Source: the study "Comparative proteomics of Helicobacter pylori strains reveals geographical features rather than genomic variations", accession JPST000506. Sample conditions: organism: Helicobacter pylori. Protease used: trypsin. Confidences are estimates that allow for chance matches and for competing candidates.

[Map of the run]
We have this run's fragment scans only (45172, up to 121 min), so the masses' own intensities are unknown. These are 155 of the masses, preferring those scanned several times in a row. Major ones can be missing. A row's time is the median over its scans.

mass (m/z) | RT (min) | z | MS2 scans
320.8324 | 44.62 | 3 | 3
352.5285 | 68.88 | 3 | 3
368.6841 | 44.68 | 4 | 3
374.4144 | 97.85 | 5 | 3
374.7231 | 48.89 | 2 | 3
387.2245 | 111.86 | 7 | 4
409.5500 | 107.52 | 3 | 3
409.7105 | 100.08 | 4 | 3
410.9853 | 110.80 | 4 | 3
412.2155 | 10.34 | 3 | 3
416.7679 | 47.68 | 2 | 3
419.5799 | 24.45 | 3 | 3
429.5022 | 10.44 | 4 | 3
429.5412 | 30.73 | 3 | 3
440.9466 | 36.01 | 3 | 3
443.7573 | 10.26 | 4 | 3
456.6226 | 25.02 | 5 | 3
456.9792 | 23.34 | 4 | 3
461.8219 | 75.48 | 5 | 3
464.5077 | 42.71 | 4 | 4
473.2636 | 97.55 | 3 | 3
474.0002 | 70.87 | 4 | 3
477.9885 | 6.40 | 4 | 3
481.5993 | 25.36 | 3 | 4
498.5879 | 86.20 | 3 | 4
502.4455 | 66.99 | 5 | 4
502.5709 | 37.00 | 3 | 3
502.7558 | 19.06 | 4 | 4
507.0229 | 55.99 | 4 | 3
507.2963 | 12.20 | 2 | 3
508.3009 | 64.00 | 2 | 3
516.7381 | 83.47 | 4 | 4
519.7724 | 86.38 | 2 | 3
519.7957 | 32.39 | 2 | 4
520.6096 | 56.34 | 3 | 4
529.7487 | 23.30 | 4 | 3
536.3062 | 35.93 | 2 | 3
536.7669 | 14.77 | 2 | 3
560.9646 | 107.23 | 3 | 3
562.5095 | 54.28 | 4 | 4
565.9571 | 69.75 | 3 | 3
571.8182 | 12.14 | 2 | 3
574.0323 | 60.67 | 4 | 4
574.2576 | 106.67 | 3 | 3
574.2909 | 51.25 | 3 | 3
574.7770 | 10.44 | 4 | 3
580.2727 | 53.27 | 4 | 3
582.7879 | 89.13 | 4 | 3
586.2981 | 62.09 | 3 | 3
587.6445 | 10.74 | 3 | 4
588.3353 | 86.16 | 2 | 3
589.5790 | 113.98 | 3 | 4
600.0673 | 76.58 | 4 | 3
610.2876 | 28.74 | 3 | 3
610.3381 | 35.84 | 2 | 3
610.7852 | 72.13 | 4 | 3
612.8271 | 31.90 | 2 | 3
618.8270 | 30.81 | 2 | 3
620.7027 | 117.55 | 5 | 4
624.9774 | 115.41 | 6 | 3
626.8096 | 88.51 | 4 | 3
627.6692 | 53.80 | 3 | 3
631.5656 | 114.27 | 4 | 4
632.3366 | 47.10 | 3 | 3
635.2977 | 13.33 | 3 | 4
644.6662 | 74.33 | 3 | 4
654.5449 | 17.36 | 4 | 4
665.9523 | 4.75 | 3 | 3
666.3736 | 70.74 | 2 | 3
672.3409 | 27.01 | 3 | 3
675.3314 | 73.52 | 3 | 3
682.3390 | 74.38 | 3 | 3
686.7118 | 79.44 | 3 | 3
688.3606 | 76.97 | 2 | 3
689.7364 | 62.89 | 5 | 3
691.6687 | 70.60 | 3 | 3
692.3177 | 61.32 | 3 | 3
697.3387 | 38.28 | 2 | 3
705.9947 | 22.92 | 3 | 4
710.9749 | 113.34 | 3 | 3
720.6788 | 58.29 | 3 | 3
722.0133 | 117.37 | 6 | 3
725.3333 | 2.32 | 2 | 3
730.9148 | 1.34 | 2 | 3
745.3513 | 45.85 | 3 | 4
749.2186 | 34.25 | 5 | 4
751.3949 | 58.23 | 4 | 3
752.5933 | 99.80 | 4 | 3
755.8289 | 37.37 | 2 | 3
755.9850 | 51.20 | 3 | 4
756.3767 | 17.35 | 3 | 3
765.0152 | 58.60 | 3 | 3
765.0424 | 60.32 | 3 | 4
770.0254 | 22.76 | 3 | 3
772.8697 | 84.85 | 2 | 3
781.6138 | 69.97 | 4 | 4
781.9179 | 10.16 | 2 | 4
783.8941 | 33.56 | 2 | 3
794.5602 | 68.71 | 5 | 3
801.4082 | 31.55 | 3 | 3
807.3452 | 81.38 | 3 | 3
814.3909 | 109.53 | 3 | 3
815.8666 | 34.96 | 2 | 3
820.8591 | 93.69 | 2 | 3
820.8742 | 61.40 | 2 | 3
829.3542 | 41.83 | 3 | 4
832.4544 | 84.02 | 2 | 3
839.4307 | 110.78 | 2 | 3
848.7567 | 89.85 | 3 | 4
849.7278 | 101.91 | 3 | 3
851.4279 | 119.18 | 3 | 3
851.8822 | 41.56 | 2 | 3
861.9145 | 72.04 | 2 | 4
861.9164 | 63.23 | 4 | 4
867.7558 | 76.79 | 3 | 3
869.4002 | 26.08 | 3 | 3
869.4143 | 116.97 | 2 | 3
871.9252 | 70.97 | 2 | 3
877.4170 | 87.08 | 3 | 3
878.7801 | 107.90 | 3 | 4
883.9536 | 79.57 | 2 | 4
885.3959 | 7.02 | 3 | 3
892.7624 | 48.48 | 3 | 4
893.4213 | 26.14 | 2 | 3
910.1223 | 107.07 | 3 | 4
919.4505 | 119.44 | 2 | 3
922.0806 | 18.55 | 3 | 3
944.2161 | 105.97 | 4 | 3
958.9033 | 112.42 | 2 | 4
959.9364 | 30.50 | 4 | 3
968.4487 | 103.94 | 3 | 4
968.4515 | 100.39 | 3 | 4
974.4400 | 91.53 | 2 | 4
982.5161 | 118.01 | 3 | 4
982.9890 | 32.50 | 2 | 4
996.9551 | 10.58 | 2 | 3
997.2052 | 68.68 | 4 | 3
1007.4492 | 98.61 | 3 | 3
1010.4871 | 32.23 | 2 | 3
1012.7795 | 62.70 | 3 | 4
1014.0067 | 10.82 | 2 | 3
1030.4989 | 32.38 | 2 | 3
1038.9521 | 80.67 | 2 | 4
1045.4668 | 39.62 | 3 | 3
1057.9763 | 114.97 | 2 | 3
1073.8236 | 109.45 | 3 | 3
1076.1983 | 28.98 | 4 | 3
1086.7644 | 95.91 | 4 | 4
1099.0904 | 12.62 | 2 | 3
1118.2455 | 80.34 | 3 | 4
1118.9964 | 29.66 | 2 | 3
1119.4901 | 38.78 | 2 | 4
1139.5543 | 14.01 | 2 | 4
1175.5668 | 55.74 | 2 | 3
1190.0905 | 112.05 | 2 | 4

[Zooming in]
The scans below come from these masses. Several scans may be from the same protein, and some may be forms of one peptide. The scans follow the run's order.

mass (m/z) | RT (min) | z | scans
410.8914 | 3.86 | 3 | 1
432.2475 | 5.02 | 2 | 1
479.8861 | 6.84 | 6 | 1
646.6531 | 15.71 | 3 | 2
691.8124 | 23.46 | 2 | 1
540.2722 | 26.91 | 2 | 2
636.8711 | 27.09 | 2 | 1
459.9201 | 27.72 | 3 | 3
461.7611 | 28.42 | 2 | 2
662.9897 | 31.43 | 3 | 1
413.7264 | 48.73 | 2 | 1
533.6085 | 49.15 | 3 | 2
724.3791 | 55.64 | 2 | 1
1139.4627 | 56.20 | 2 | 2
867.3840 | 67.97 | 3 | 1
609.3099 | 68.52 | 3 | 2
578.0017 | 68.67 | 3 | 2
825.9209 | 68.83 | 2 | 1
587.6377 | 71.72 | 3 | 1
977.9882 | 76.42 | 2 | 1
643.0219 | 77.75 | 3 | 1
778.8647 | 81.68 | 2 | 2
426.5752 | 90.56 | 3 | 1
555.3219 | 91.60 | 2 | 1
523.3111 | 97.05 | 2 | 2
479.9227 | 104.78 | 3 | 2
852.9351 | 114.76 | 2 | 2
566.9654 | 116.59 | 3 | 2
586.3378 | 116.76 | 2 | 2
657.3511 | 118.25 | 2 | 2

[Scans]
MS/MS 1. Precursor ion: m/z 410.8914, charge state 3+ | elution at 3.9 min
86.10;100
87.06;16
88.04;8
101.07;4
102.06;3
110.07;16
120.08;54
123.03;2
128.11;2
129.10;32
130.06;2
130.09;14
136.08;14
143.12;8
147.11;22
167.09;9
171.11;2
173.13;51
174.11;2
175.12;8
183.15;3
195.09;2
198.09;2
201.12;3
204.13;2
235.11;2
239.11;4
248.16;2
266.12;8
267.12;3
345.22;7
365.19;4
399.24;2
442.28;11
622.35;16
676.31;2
Identified fragments: {"y1 +K": 147.11, "y2 +G": 204.13, "y3^2+ +E": 167.09, "b4": 399.24, "y1-H2O": 129.10, "y1-NH3": 130.09, "immonium L/I": 86.10, "immonium D": 88.04, "immonium E": 102.06}
Assignment: GDIIEISGLEGK, 80%

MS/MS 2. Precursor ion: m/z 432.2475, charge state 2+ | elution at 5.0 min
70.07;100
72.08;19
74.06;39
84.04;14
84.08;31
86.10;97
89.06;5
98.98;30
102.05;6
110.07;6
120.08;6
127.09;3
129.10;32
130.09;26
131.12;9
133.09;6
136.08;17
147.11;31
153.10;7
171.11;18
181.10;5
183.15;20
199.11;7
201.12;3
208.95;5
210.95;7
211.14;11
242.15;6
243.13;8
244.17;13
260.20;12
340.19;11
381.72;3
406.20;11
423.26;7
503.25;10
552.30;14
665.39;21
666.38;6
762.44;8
Identified fragments: {"y1 +K": 147.11, "y2 +L": 260.20, "y3 +Y": 423.26, "y4 +E": 552.30, "y5 +L": 665.39, "y6 +P": 762.44, "y6^2+": 381.72, "b2 +TP": 199.11, "y1-H2O": 129.10, "y1-NH3": 130.09, "b2-H2O": 181.10, "a1": 74.06, "a2": 171.11, "internal-PL-CO": 183.15, "internal-PL": 211.14, "internal-LE": 243.13, "internal-PLE": 340.19, "internal-LEY": 406.20, "internal-PLEY": 503.25, "immonium P": 70.07, "immonium E-H2O": 84.04, "immonium K-NH3": 84.08, "immonium L/I": 86.10, "immonium E": 102.05, "immonium Y": 136.08, "y5 13C": 666.38}
Assignment: TPLEYLK, 99%

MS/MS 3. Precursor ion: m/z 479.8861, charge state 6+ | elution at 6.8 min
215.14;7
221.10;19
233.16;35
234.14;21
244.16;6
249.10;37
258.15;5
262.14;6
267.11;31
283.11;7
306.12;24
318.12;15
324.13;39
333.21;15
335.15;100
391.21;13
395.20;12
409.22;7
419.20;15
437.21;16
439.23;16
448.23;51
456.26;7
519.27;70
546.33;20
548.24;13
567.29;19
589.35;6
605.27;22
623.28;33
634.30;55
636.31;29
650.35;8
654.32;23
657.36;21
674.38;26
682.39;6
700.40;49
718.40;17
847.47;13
Identified fragments: {"y2 +C[Carbamidomethyl]R": 335.15, "y3 +L": 448.23, "y4 +A": 519.27, "y5 +D": 634.30, "b2 +EH": 267.11, "b3 +G": 324.13, "b4 +L": 437.21, "b6 +EG": 623.28, "y2-NH3": 318.12, "b2-H2O": 249.10, "b3-H2O": 306.12, "b4-H2O": 419.20, "b5-H2O": 548.24, "b6-H2O": 605.27, "a4": 409.22, "internal-SGL": 258.15, "internal-SGLH": 395.20}
Assignment: EHGLEGVSGLHFHTHC[Carbamidomethyl]EQNADALC[Carbamidomethyl]R, 90%

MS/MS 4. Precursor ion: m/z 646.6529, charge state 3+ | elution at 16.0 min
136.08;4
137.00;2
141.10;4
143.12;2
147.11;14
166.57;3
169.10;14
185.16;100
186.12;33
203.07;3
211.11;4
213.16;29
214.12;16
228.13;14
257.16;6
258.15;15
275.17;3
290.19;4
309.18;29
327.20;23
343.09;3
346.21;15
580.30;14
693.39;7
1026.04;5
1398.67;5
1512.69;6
Identified fragments: none made
Assignment: not identified

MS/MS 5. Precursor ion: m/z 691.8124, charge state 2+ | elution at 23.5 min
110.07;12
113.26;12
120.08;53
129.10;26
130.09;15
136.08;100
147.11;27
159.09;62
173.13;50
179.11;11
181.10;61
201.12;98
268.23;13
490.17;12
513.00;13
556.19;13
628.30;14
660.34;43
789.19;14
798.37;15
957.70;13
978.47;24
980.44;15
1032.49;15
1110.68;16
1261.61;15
Identified fragments: none made
Assignment: none found

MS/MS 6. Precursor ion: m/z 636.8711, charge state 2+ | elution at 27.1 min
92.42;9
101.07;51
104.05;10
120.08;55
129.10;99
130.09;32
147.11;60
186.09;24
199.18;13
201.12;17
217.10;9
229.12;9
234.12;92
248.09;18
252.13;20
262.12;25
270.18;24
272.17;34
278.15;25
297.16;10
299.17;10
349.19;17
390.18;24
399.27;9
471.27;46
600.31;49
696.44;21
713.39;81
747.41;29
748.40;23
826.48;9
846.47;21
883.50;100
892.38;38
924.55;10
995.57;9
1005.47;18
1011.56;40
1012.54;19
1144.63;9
Identified fragments: {"y1 +K": 147.11, "y2 +M": 278.15, "y3 +A": 349.19, "y7": 747.41, "y8 +V": 846.47, "y11 +GQI": 1144.63, "b7": 696.44, "b9 +VE": 924.55, "b10 +A": 995.57, "y1-H2O": 129.10, "y1-NH3": 130.09, "b3-NH3": 297.16, "internal-IVG": 270.18, "internal-GQI": 299.17, "immonium Q": 101.07, "immonium M": 104.05, "y7 13C": 748.40}
Assignment: KGQIVGIVEAMK, 99%

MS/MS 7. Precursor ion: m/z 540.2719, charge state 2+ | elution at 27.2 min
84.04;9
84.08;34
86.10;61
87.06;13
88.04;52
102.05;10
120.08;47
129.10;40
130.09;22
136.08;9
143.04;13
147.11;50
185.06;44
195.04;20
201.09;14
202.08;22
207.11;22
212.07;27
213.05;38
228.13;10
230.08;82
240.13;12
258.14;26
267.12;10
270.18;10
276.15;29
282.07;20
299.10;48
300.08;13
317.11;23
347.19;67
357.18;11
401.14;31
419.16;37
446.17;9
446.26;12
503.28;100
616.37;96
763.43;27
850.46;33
Identified fragments: {"y1 +K": 147.11, "y2 +E": 276.15, "y3 +A": 347.19, "y4 +V": 446.26, "y5 +G": 503.28, "y6 +L": 616.37, "y7 +F": 763.43, "y8 +S": 850.46, "b2 +DN": 230.08, "b3 +S": 317.11, "y1-H2O": 129.10, "y1-NH3": 130.09, "y2-H2O": 258.14, "b2-H2O": 212.07, "b2-NH3": 213.05, "b3-H2O": 299.10, "b3-NH3": 300.08, "b4-H2O": 446.17, "a1": 88.04, "a2": 202.08, "internal-AE": 201.09, "internal-GVA": 228.13, "internal-LGV": 270.18, "internal-GVAE": 357.18, "immonium E-H2O": 84.04, "immonium K-NH3": 84.08, "immonium L/I": 86.10, "immonium N": 87.06, "immonium E": 102.05, "immonium F": 120.08}
Assignment: DNSFLGVAEK, 99%

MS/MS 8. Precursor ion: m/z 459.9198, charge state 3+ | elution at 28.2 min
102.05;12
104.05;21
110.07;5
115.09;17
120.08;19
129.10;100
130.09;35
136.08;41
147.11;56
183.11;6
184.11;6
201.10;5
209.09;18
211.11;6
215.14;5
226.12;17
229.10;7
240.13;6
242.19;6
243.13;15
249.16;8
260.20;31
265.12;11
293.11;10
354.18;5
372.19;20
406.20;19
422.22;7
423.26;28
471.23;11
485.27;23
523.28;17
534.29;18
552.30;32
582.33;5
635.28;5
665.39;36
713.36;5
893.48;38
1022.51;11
Identified fragments: {"y1 +K": 147.11, "y2 +L": 260.20, "y3 +Y": 423.26, "y4 +E": 552.30, "y5 +I": 665.39, "y7 +PM": 893.48, "y8 +E": 1022.51, "y10^3+ +NK": 422.22, "b4": 485.27, "b4^2+": 243.13, "b5 +P": 582.33, "b6 +M": 713.36, "y1-H2O": 129.10, "y1-NH3": 130.09, "y2-H2O": 242.19, "y4-H2O": 534.29, "b2-NH3": 211.11, "internal-PM-CO": 201.10, "internal-PM": 229.10, "internal-EY-CO": 265.12, "internal-EY": 293.11, "internal-NKE-H2O": 354.18, "internal-NKE": 372.19, "internal-IEY": 406.20, "internal-EPMI": 471.23, "immonium E": 102.05, "immonium M": 104.05, "immonium Y": 136.08}
Assignment: LNKEPMIEYLK, 99%

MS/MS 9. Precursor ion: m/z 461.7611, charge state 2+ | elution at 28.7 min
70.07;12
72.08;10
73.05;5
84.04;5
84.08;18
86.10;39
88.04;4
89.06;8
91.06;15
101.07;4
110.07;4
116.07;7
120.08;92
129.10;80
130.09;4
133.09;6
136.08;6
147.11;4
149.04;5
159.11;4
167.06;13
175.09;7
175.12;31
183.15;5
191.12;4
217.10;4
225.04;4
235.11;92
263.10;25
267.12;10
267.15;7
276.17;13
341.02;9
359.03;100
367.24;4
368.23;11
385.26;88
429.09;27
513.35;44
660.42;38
Identified fragments: {"y1 +R": 175.12, "y3 +PL": 385.26, "y4 +K": 513.35, "y5 +F": 660.42, "b2 +DF": 263.10, "y3-H2O": 367.24, "y3-NH3": 368.23, "a1": 88.04, "a2": 235.11, "internal-FK": 276.17, "immonium P": 70.07, "immonium K-NH3": 84.08, "immonium L/I": 86.10, "immonium F": 120.08}
Assignment: DFFKPLR, 99%

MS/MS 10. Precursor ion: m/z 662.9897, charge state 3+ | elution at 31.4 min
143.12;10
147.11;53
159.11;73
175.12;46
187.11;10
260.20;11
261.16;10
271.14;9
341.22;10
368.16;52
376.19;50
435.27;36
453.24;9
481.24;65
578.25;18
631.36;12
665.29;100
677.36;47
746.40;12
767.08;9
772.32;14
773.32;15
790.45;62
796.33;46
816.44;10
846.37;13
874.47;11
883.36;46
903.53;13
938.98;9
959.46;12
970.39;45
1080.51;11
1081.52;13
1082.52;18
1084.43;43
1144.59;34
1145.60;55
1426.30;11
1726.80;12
Identified fragments: {"y1 +R": 175.12, "y3 +SN": 376.19, "y5 +SD": 578.25, "y6 +S": 665.29, "y7 +M": 796.33, "y8 +S": 883.36, "y9 +S": 970.39, "y10 +N": 1084.43, "b3 +TEH": 368.16, "b4 +L": 481.24, "b6 +PV": 677.36, "b7 +I": 790.45, "b8 +I": 903.53, "a4": 453.24, "internal-IIN": 341.22}
Assignment: TEHLPVIINSSMSSDSNR, 75% / TEHIPVIINSSMSSDSNR, 25%
Leucine and isoleucine cannot be told apart here.

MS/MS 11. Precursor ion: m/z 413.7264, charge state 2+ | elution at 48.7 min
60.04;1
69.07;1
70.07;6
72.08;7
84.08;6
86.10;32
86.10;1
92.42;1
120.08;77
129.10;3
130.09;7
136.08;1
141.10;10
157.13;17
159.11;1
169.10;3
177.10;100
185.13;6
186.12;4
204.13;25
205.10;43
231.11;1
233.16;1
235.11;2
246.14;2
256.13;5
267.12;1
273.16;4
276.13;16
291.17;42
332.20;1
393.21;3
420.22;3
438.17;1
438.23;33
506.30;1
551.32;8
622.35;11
Identified fragments: none made
Assignment: none found

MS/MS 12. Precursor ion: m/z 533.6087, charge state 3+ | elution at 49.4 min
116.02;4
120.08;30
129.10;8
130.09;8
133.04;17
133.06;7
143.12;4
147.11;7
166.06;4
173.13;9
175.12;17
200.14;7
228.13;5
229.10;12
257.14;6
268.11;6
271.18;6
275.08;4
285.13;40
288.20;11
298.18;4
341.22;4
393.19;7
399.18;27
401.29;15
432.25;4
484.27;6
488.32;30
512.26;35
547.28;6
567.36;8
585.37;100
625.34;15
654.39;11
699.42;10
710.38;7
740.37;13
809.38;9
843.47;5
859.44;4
Identified fragments: {"y1 +R": 175.12, "y2 +I": 288.20, "y3 +I": 401.29, "y4 +S": 488.32, "y5 +P": 585.37, "y6 +N": 699.42, "y7 +C[Carbamidomethyl]": 859.44, "b2 +FH": 285.13, "b3 +N": 399.18, "b4 +L": 512.26, "b5 +I": 625.34, "b6 +D": 740.37, "y2-NH3": 271.18, "y5-H2O": 567.36, "a2": 257.14, "a4": 484.27, "internal-NL-CO": 200.14, "internal-NL": 228.13, "internal-C[Carbamidomethyl]N": 275.08, "internal-PSI": 298.18, "internal-NLI": 341.22, "immonium F": 120.08, "immonium C(cam)": 133.04}
Assignment: FHNLIDC[Carbamidomethyl]NPSIIR, 50% / FHNIIDC[Carbamidomethyl]NPSIIR, 50%
Leucine and isoleucine cannot be told apart here.

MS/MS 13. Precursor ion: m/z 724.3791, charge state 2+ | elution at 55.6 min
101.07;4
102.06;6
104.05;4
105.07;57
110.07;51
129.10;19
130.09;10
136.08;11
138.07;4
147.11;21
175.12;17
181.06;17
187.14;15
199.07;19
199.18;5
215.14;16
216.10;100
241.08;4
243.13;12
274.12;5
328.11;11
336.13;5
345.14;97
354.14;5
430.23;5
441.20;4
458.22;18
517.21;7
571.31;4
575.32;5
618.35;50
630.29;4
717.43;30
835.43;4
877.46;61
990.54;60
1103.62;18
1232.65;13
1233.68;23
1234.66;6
Identified fragments: {"y1 +R": 175.12, "y6": 618.35, "y7 +V": 717.43, "y8 +C[Carbamidomethyl]": 877.46, "y9 +L": 990.54, "y10 +I": 1103.62, "b2 +SQ": 216.10, "b3 +E": 345.14, "b4 +I": 458.22, "b5 +L": 571.31, "y8-H2O^2+": 430.23, "b2-NH3": 199.07, "b3-NH3": 328.11, "b4-NH3": 441.20, "internal-EI-CO": 215.14, "internal-EI": 243.13, "internal-LC[Carbamidomethyl]": 274.12, "immonium Q": 101.07, "immonium E": 102.06}
Assignment: SQEILC[Carbamidomethyl]VGTTALR, 99%

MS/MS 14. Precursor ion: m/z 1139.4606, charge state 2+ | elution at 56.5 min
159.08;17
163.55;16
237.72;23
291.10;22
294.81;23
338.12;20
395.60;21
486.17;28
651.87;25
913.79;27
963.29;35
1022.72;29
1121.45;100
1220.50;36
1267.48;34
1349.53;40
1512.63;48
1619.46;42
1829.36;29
Identified fragments: {"y9": 1121.45, "y10 +V": 1220.50, "y11 +E": 1349.53, "y12 +Y": 1512.63, "a2": 159.08}
Assignment: DASNSQYYEVDSEEGEWNR, 60%

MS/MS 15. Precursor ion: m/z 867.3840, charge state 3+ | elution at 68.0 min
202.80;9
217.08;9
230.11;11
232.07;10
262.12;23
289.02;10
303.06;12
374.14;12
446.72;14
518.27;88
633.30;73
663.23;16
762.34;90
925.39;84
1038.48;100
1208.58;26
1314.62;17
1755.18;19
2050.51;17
Identified fragments: {"y5": 518.27, "y6 +N[Deamidated]": 633.30, "y7 +E": 762.34, "y8 +Y": 925.39, "y9 +I": 1038.48, "y11 +GI": 1208.58, "b2 +AC[Carbamidomethyl]": 232.07, "internal-TQ": 230.11}
Assignment: AC[Carbamidomethyl]NDGVSEGC[Carbamidomethyl]TQLGIIYEN[Deamidated]GQGTR, 90%

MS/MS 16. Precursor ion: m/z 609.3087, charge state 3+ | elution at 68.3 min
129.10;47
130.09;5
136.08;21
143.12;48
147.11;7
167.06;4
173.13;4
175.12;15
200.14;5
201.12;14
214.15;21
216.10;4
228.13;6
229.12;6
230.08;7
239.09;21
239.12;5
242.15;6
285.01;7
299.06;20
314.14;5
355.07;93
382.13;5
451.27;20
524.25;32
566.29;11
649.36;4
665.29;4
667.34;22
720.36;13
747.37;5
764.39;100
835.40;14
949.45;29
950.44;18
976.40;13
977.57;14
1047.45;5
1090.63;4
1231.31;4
Identified fragments: {"y1 +R": 175.12, "y3 +LY": 451.27, "y4 +D": 566.29, "y5 +T": 667.34, "y6 +P": 764.39, "b2 +ID": 229.12, "b4 +H[Carbamidomethyl]T": 524.25, "b6 +PV": 720.36, "b7 +D": 835.40, "b8 +N": 949.45, "y6-NH3": 747.37, "a2": 201.12, "internal-NL-CO": 200.14, "internal-NL": 228.13, "internal-DN": 230.08, "internal-PTD": 314.14, "immonium Y": 136.08, "b8 13C": 950.44}
Assignment: IDH[Carbamidomethyl]TPVDNLPTDLYR, 55% / [Carbamidomethyl]-IDHTPVDNLPTDLYR, 10%
The peaks do not settle the modification site.

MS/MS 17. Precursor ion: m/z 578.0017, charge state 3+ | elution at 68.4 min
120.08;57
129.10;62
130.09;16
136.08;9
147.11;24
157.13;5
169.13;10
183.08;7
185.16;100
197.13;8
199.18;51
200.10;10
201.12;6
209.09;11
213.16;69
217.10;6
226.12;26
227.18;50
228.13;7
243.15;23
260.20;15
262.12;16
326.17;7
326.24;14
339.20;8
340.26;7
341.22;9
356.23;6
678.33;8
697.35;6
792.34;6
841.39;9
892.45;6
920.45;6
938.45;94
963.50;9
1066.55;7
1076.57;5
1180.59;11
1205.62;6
Identified fragments: {"y1 +K": 147.11, "y2 +I": 260.20, "y6": 678.33, "y7 +Y": 841.39, "y8 +P": 938.45, "y9 +K": 1066.55, "y10 +N": 1180.59, "b2 +VL": 213.16, "b3 +I": 326.24, "y1-H2O": 129.10, "y1-NH3": 130.09, "a2": 185.16, "internal-LI-CO": 199.18, "internal-LI": 227.18, "internal-LN": 228.13, "internal-NK": 243.15, "internal-LIL": 340.26, "internal-LLN": 341.22, "internal-LNK": 356.23, "immonium Y": 136.08}
Assignment: VLILLNKPYSSDEIK, 99%

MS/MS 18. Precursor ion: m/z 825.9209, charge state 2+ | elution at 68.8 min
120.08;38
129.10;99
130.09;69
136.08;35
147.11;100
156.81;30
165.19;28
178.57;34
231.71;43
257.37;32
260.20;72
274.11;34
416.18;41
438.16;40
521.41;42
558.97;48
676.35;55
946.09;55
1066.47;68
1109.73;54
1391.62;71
Identified fragments: none made
Assignment: no confident match

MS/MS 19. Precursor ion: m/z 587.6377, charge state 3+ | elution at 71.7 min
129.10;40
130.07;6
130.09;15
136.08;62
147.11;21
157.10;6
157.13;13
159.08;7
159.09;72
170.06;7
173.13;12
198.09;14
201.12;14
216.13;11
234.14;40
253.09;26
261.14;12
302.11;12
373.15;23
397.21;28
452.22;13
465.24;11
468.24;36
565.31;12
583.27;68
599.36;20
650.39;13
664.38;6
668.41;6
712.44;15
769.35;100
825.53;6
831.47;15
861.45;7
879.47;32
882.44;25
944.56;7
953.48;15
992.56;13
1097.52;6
Identified fragments: {"y1 +K": 147.11, "y2 +S": 234.14, "y3 +Y": 397.21, "y4 +A": 468.24, "y5 +D": 583.27, "y6 +W": 769.35, "y7 +L": 882.44, "y8 +A": 953.48, "y10 +GS": 1097.52, "b4": 452.22, "b5 +L": 565.31, "b6 +V": 664.38, "b9 +GSA": 879.47, "b10 +L": 992.56, "y1-H2O": 129.10, "y1-NH3": 130.09, "y2-H2O": 216.13, "b9-H2O": 861.45, "internal-VG": 157.10, "internal-SA": 159.08, "internal-HD": 253.09, "internal-WD": 302.11, "internal-WDA": 373.15, "internal-HDLV": 465.24, "immonium Y": 136.08, "immonium W": 159.09}
Assignment: AKHDLVGSALWDAYSK, 99%

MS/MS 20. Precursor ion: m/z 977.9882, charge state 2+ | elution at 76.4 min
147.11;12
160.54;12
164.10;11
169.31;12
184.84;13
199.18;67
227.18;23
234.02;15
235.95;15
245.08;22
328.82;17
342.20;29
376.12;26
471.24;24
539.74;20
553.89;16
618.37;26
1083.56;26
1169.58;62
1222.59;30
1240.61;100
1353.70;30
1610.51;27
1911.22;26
Identified fragments: {"y1 +K": 147.11, "y5": 618.37, "y10": 1169.58, "y11 +A": 1240.61, "y12 +I": 1353.70, "b2 +LI": 227.18, "b3 +D": 342.20, "b4 +E": 471.24, "b11": 1222.59, "a2": 199.18, "internal-DE": 245.08, "internal-DEM": 376.12}
Assignment: LIDEMIASGYEDKETLK, 99%

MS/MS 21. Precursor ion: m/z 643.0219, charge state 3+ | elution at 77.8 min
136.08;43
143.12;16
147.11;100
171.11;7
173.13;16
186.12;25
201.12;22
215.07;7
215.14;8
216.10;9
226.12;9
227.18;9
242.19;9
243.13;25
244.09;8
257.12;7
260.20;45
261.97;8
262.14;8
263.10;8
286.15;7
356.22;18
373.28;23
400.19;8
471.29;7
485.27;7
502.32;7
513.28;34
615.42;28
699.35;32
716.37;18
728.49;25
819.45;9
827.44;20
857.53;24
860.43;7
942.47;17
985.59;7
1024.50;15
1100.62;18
Identified fragments: {"y1 +K": 147.11, "y2 +L": 260.20, "y3 +I": 373.28, "y4 +E": 502.32, "y6 +IL": 728.49, "y7 +E": 857.53, "y8 +Q": 985.59, "y9 +D": 1100.62, "b3 +ERN": 400.19, "b4 +I": 513.28, "b6 +EG": 699.35, "b7 +K": 827.44, "b8 +D": 942.47, "y2-H2O": 242.19, "internal-GK": 186.12, "internal-IE-CO": 215.14, "internal-DQ-CO": 216.10, "internal-IL": 227.18, "internal-IE": 243.13, "internal-DQ": 244.09, "internal-EIL": 356.22}
Assignment: ERNIEGKDQEILEILK, 99%

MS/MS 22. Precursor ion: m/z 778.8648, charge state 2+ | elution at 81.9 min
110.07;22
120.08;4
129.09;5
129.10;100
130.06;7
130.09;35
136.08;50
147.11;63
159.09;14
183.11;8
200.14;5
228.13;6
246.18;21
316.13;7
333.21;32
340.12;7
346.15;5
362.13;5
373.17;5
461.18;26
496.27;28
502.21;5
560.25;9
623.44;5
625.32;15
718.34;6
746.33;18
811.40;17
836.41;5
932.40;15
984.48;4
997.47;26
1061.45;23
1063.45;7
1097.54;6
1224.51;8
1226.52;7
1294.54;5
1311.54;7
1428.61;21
Identified fragments: {"y1 +K": 147.11, "y2 +V": 246.18, "y3 +S": 333.21, "y4 +Y": 496.27, "y5 +E": 625.32, "y6 +W": 811.40, "y7 +W": 997.47, "y11": 1428.61, "b3 +KGC[Carbamidomethyl]": 346.15, "b4 +D": 461.18, "b5 +V": 560.25, "b6 +W": 746.33, "b7 +W": 932.40, "b8 +E": 1061.45, "b9 +Y": 1224.51, "b10 +S": 1311.54, "y1-H2O": 129.10, "y1-NH3": 130.09, "b10-NH3": 1294.54, "a6": 718.34, "internal-WE": 316.13, "internal-WW": 373.17, "internal-WWE": 502.21, "immonium Y": 136.08, "immonium W": 159.09}
Assignment: KGC[Carbamidomethyl]DVWWEYSVK, 99%

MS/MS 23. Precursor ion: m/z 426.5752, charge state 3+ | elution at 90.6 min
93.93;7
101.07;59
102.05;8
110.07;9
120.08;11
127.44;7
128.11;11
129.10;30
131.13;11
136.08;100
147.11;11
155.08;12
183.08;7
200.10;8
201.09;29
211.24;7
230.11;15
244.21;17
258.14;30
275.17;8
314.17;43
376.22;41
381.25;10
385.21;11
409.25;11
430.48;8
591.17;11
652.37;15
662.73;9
Identified fragments: {"y1 +K": 147.11, "y2 +Q": 275.17, "y3 +T": 376.22, "y5 +YL": 652.37, "b2 +EA": 201.09, "b3 +I": 314.17, "y1-H2O": 129.10, "y2-NH3": 258.14, "b2-H2O": 183.08, "b4-H2O": 409.25, "a1": 102.05, "internal-AQ": 200.10, "internal-TQ": 230.11, "immonium Q": 101.07, "immonium Y": 136.08}
Assignment: EAIIAQYLTQK, 99%

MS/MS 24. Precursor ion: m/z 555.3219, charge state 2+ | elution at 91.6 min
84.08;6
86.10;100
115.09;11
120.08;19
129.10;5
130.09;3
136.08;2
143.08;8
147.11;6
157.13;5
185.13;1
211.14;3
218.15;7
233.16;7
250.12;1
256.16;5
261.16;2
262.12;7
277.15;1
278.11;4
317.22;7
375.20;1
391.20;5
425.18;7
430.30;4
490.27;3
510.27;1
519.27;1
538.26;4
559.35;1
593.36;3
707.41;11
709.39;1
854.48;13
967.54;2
Identified fragments: {"y1 +K": 147.11, "y2 +A": 218.15, "y3 +V": 317.22, "y4 +I": 430.30, "y5 +Y": 593.36, "y6 +N": 707.41, "y7 +F": 854.48, "b2 +AA": 143.08, "b3 +I": 256.16, "y1-H2O": 129.10, "y1-NH3": 130.09, "a2": 115.09, "internal-AI-CO": 157.13, "internal-AI": 185.13, "internal-IF-CO": 233.16, "internal-NY-CO": 250.12, "internal-IF": 261.16, "internal-FN": 262.12, "internal-YI": 277.15, "internal-NY": 278.11, "internal-IFN": 375.20, "internal-NYI": 391.20, "internal-FNY": 425.18, "internal-NYIV": 490.27, "internal-IFNY": 538.26, "immonium K-NH3": 84.08, "immonium L/I": 86.10, "immonium F": 120.08, "immonium Y": 136.08}
Assignment: AAIFNYIVAK, 99%

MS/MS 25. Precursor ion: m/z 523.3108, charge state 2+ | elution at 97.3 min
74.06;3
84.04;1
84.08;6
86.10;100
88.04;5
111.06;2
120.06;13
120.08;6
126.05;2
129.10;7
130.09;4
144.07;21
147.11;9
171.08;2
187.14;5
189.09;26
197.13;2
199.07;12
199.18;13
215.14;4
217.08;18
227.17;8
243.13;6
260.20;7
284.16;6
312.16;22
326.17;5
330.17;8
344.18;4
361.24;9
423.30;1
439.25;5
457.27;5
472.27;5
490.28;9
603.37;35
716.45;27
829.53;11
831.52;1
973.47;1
Identified fragments: {"y1 +K": 147.11, "y2 +L": 260.20, "y3 +T": 361.24, "y4 +E": 490.28, "y5 +L": 603.37, "y6 +I": 716.45, "y7 +L": 829.53, "b2 +DT": 217.08, "b3 +L": 330.17, "y1-H2O": 129.10, "y1-NH3": 130.09, "y4-H2O": 472.27, "b2-H2O": 199.07, "b3-H2O": 312.16, "a1": 88.04, "a2": 189.09, "internal-TL-CO": 187.14, "internal-TL-H2O": 197.13, "internal-LI-CO": 199.18, "internal-TL": 215.14, "internal-LI": 227.17, "internal-LE": 243.13, "internal-LET-H2O": 326.17, "internal-LET": 344.18, "internal-ILET": 457.27, "immonium T": 74.06, "immonium E-H2O": 84.04, "immonium K-NH3": 84.08, "immonium L/I": 86.10}
Assignment: DTLILETLK, 99%

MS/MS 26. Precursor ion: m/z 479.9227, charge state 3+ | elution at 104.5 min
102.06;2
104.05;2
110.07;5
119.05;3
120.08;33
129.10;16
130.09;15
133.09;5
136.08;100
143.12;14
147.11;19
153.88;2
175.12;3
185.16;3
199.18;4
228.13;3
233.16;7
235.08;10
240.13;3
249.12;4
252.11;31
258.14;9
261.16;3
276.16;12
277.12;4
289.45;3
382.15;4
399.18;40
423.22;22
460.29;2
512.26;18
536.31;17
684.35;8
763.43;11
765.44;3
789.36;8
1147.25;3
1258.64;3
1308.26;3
Identified fragments: {"y1 +K": 147.11, "y2 +E": 276.16, "y3 +F": 423.22, "y4 +I": 536.31, "y7 +GGL": 763.43, "b2 +NH": 252.11, "b3 +F": 399.18, "b4 +I": 512.26, "b7 +YGG": 789.36, "y1-H2O": 129.10, "y1-NH3": 130.09, "y2-H2O": 258.14, "b2-NH3": 235.08, "b3-NH3": 382.15, "internal-GGL": 228.13, "internal-FI-CO": 233.16, "internal-FE-CO": 249.12, "internal-FI": 261.16, "internal-FE": 277.12, "immonium E": 102.06, "immonium H": 110.07, "immonium F": 120.08, "immonium Y": 136.08}
Assignment: NHFIYGGLIFEK, 99%

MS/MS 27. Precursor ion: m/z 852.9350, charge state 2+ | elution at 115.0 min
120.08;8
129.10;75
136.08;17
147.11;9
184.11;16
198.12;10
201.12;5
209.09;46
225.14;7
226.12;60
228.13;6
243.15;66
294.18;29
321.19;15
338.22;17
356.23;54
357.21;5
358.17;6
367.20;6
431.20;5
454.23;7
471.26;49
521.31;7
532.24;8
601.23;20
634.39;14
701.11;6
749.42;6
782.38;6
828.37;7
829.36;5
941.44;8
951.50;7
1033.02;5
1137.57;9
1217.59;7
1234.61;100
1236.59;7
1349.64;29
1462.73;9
Identified fragments: {"y1 +K": 147.11, "y2 +F": 294.18, "y4 +NL": 521.31, "y5 +I": 634.39, "y6 +D": 749.42, "y8 +AM": 951.50, "y10 +GE": 1137.57, "y11 +P": 1234.61, "y12 +D": 1349.64, "y13 +I": 1462.73, "b2 +NK": 243.15, "b3 +I": 356.23, "b4 +D": 471.26, "y1-H2O": 129.10, "y11-NH3": 1217.59, "b2-H2O": 225.14, "b2-NH3": 226.12, "b3-H2O": 338.22, "b4-NH3": 454.23, "internal-IN": 228.13, "internal-KID": 357.21, "internal-AMDI": 431.20, "internal-PGEAMD": 601.23, "immonium F": 120.08}
Assignment: NKIDPGEAMDINLFK, 99%

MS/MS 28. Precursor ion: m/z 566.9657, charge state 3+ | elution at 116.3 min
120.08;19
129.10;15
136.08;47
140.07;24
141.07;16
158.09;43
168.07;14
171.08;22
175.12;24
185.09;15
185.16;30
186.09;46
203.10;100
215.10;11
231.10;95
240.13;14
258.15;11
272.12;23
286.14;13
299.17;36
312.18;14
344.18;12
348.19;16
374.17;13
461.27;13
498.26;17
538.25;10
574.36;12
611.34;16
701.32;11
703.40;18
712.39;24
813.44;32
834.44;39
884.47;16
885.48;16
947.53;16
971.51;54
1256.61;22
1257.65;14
Identified fragments: {"y1 +R": 175.12, "y2 +H": 312.18, "y3 +W": 498.26, "y4 +L": 611.34, "y5 +T": 712.39, "y6 +T": 813.44, "y7 +A": 884.47, "y8 +S": 971.51, "b2 +TE": 231.10, "b3 +I": 344.18, "y1-NH3": 158.09, "y5-NH3^2+": 348.19, "a2": 203.10, "internal-VD": 215.10, "internal-GLS-H2O": 240.13, "internal-GLS": 258.15, "internal-VDG": 272.12, "internal-DGL": 286.14, "y7 13C": 885.48}
Assignment: TEIVDGLSATTLWHR, 99%

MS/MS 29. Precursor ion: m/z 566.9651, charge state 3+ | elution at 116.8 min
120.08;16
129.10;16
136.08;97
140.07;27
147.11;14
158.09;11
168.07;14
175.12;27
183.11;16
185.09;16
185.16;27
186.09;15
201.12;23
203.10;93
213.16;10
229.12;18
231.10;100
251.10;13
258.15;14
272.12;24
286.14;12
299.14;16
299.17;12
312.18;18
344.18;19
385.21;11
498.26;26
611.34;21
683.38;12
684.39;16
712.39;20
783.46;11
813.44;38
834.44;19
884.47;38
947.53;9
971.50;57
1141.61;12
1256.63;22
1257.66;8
Same precursor as scan 28. Shared peaks include scan 28's y1, y2, y3, y4, y5, y6, y7 and y8.
Identified fragments: {"y1 +R": 175.12, "y2 +H": 312.18, "y3 +W": 498.26, "y4 +L": 611.34, "y5 +T": 712.39, "y6 +T": 813.44, "y7 +A": 884.47, "y8 +S": 971.50, "y10 +GL": 1141.61, "y11 +D": 1256.63, "b2 +TE": 231.10, "b3 +I": 344.18, "y1-NH3": 158.09, "a2": 203.10, "internal-LS-H2O": 183.11, "internal-IV-CO": 185.16, "internal-LS": 201.12, "internal-IV": 213.16, "internal-GLS": 258.15, "internal-VDG": 272.12, "internal-DGL": 286.14, "internal-IVDG": 385.21, "y11 13C": 1257.66}
Assignment: TEIVDGLSATTLWHR, 98%

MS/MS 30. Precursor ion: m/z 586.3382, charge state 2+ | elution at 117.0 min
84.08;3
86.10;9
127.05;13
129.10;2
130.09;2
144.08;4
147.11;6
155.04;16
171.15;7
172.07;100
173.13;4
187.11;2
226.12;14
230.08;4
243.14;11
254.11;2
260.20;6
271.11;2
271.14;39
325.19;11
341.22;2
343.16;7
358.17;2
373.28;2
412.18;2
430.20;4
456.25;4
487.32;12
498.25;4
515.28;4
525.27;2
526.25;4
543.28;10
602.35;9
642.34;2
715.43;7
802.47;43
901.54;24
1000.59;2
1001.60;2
Identified fragments: {"y1 +K": 147.11, "y2 +L": 260.20, "y3 +L": 373.28, "y4 +N": 487.32, "y5 +D": 602.35, "y6 +L": 715.43, "y7 +S": 802.47, "y8 +V": 901.54, "b2 +GN": 172.07, "b3 +V": 271.14, "y1-H2O": 129.10, "y1-NH3": 130.09, "b2-NH3": 155.04, "b3-NH3": 254.11, "a2": 144.08, "a3": 243.14, "internal-VS": 187.11, "internal-DN": 230.08, "internal-NLL": 341.22, "internal-LDN": 343.16, "internal-SLDN": 430.20, "internal-LDNL": 456.25, "immonium K-NH3": 84.08, "immonium L/I": 86.10}
Assignment: GNVVSLDNLLK, 99%

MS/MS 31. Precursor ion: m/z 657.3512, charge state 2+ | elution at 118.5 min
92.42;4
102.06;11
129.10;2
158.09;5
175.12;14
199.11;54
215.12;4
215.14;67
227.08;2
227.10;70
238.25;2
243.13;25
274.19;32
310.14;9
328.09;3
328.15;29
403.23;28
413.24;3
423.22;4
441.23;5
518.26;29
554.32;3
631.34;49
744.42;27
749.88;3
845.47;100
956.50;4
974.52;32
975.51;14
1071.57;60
Identified fragments: {"y1 +R": 175.12, "y2 +V": 274.19, "y3 +E": 403.23, "y4 +D": 518.26, "y5 +L": 631.34, "y6 +L": 744.42, "y7 +T": 845.47, "y8 +E": 974.52, "y9 +P": 1071.57, "b2 +LE": 243.13, "y1-NH3": 158.09, "y8-H2O": 956.50, "a2": 215.14, "internal-EP-CO": 199.11, "internal-EP": 227.10, "internal-PET-H2O": 310.14, "internal-PET": 328.15, "internal-PETL": 441.23, "internal-PETLL": 554.32, "immonium E": 102.06, "y8 13C": 975.51}
Assignment: LEPETLLDEVR, 99%

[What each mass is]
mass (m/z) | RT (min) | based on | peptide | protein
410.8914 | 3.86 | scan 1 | GDIIEISGLEGK (uncertain) | Jhp915 (A7YMC3), if the peptide is right
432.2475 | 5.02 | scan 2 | TPLEYLK | DUF262 domain-containing protein (A0A7Z6SQ71)
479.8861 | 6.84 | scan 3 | EHGLEGVSGLHFHTHC[Carbamidomethyl]EQNADALC[Carbamidomethyl]R | Carboxynorspermidine/carboxyspermidine decarboxylase (A0A2A6XG27)
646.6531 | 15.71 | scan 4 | unlabelled | -
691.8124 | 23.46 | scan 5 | unlabelled | -
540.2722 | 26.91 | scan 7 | DNSFLGVAEK | hcpE
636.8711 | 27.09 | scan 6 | KGQIVGIVEAMK | accB
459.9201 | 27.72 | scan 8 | LNKEPMIEYLK | acnB
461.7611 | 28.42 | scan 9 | DFFKPLR | gltX
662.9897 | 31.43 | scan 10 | TEHLPVIINSSMSSDSNR (I or L uncertain) | cheV2
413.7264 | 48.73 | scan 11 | unlabelled | -
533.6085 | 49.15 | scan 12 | FHNLIDC[Carbamidomethyl]NPSIIR (I or L uncertain) | glyS
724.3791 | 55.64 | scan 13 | SQEILC[Carbamidomethyl]VGTTALR | queA
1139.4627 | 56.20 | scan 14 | DASNSQYYEVDSEEGEWNR (uncertain) | glnA, if the peptide is right
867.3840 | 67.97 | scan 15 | AC[Carbamidomethyl]NDGVSEGC[Carbamidomethyl]TQLGIIYEN[Deamidated]GQGTR | hcpE
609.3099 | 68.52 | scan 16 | IDH[Carbamidomethyl]TPVDNLPTDLYR (uncertain) | rnj, if the peptide is right
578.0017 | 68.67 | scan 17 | VLILLNKPYSSDEIK | a variant or close relative of Lipoprotein (A0AAX0RI29)
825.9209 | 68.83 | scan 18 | unlabelled | -
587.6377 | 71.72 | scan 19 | AKHDLVGSALWDAYSK | Nitrogen fixation protein NifU (A0A7K1NYC8)
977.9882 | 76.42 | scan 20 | LIDEMIASGYEDKETLK | acnB
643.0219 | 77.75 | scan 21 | ERNIEGKDQEILEILK | gltX
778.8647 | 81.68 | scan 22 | KGC[Carbamidomethyl]DVWWEYSVK | ileS
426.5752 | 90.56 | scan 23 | EAIIAQYLTQK | a variant or close relative of glyS
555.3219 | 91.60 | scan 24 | AAIFNYIVAK | gltX
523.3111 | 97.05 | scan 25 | DTLILETLK | Agmatine deiminase (A0A7K1NZR9)
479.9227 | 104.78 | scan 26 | NHFIYGGLIFEK | trpC
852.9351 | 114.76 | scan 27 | NKIDPGEAMDINLFK | glnA
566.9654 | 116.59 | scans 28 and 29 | TEIVDGLSATTLWHR | Outer membrane protein (A0AAE7TR52)
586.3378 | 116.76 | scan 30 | GNVVSLDNLLK | a variant or close relative of ileS
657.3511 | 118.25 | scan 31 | LEPETLLDEVR | acnB

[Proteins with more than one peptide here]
- Scans 7 and 15: 2 peptides of Putative beta-lactamase HcpE (hcpE, O25021). These scans cover residues 27-36 and 53-76 of its 355 residues.
- Scans 8, 20 and 31: 3 peptides of Aconitate hydratase B (acnB, P56418). These scans cover residues 321-331, 602-612 and 617-633 of its 852 residues.
- Scans 9, 21 and 24: 3 peptides of Glutamate--tRNA ligase (gltX, A0AAE7P983). These scans cover residues 19-28, 44-59 and 402-408 of its 439 residues.
- Scans 12 and 23: 2 peptides of Glycine--tRNA ligase beta subunit (glyS, P56454) or of its close relatives.
- Scans 22 and 30: 2 peptides of Isoleucine--tRNA ligase (ileS, P56456) or of its close relatives.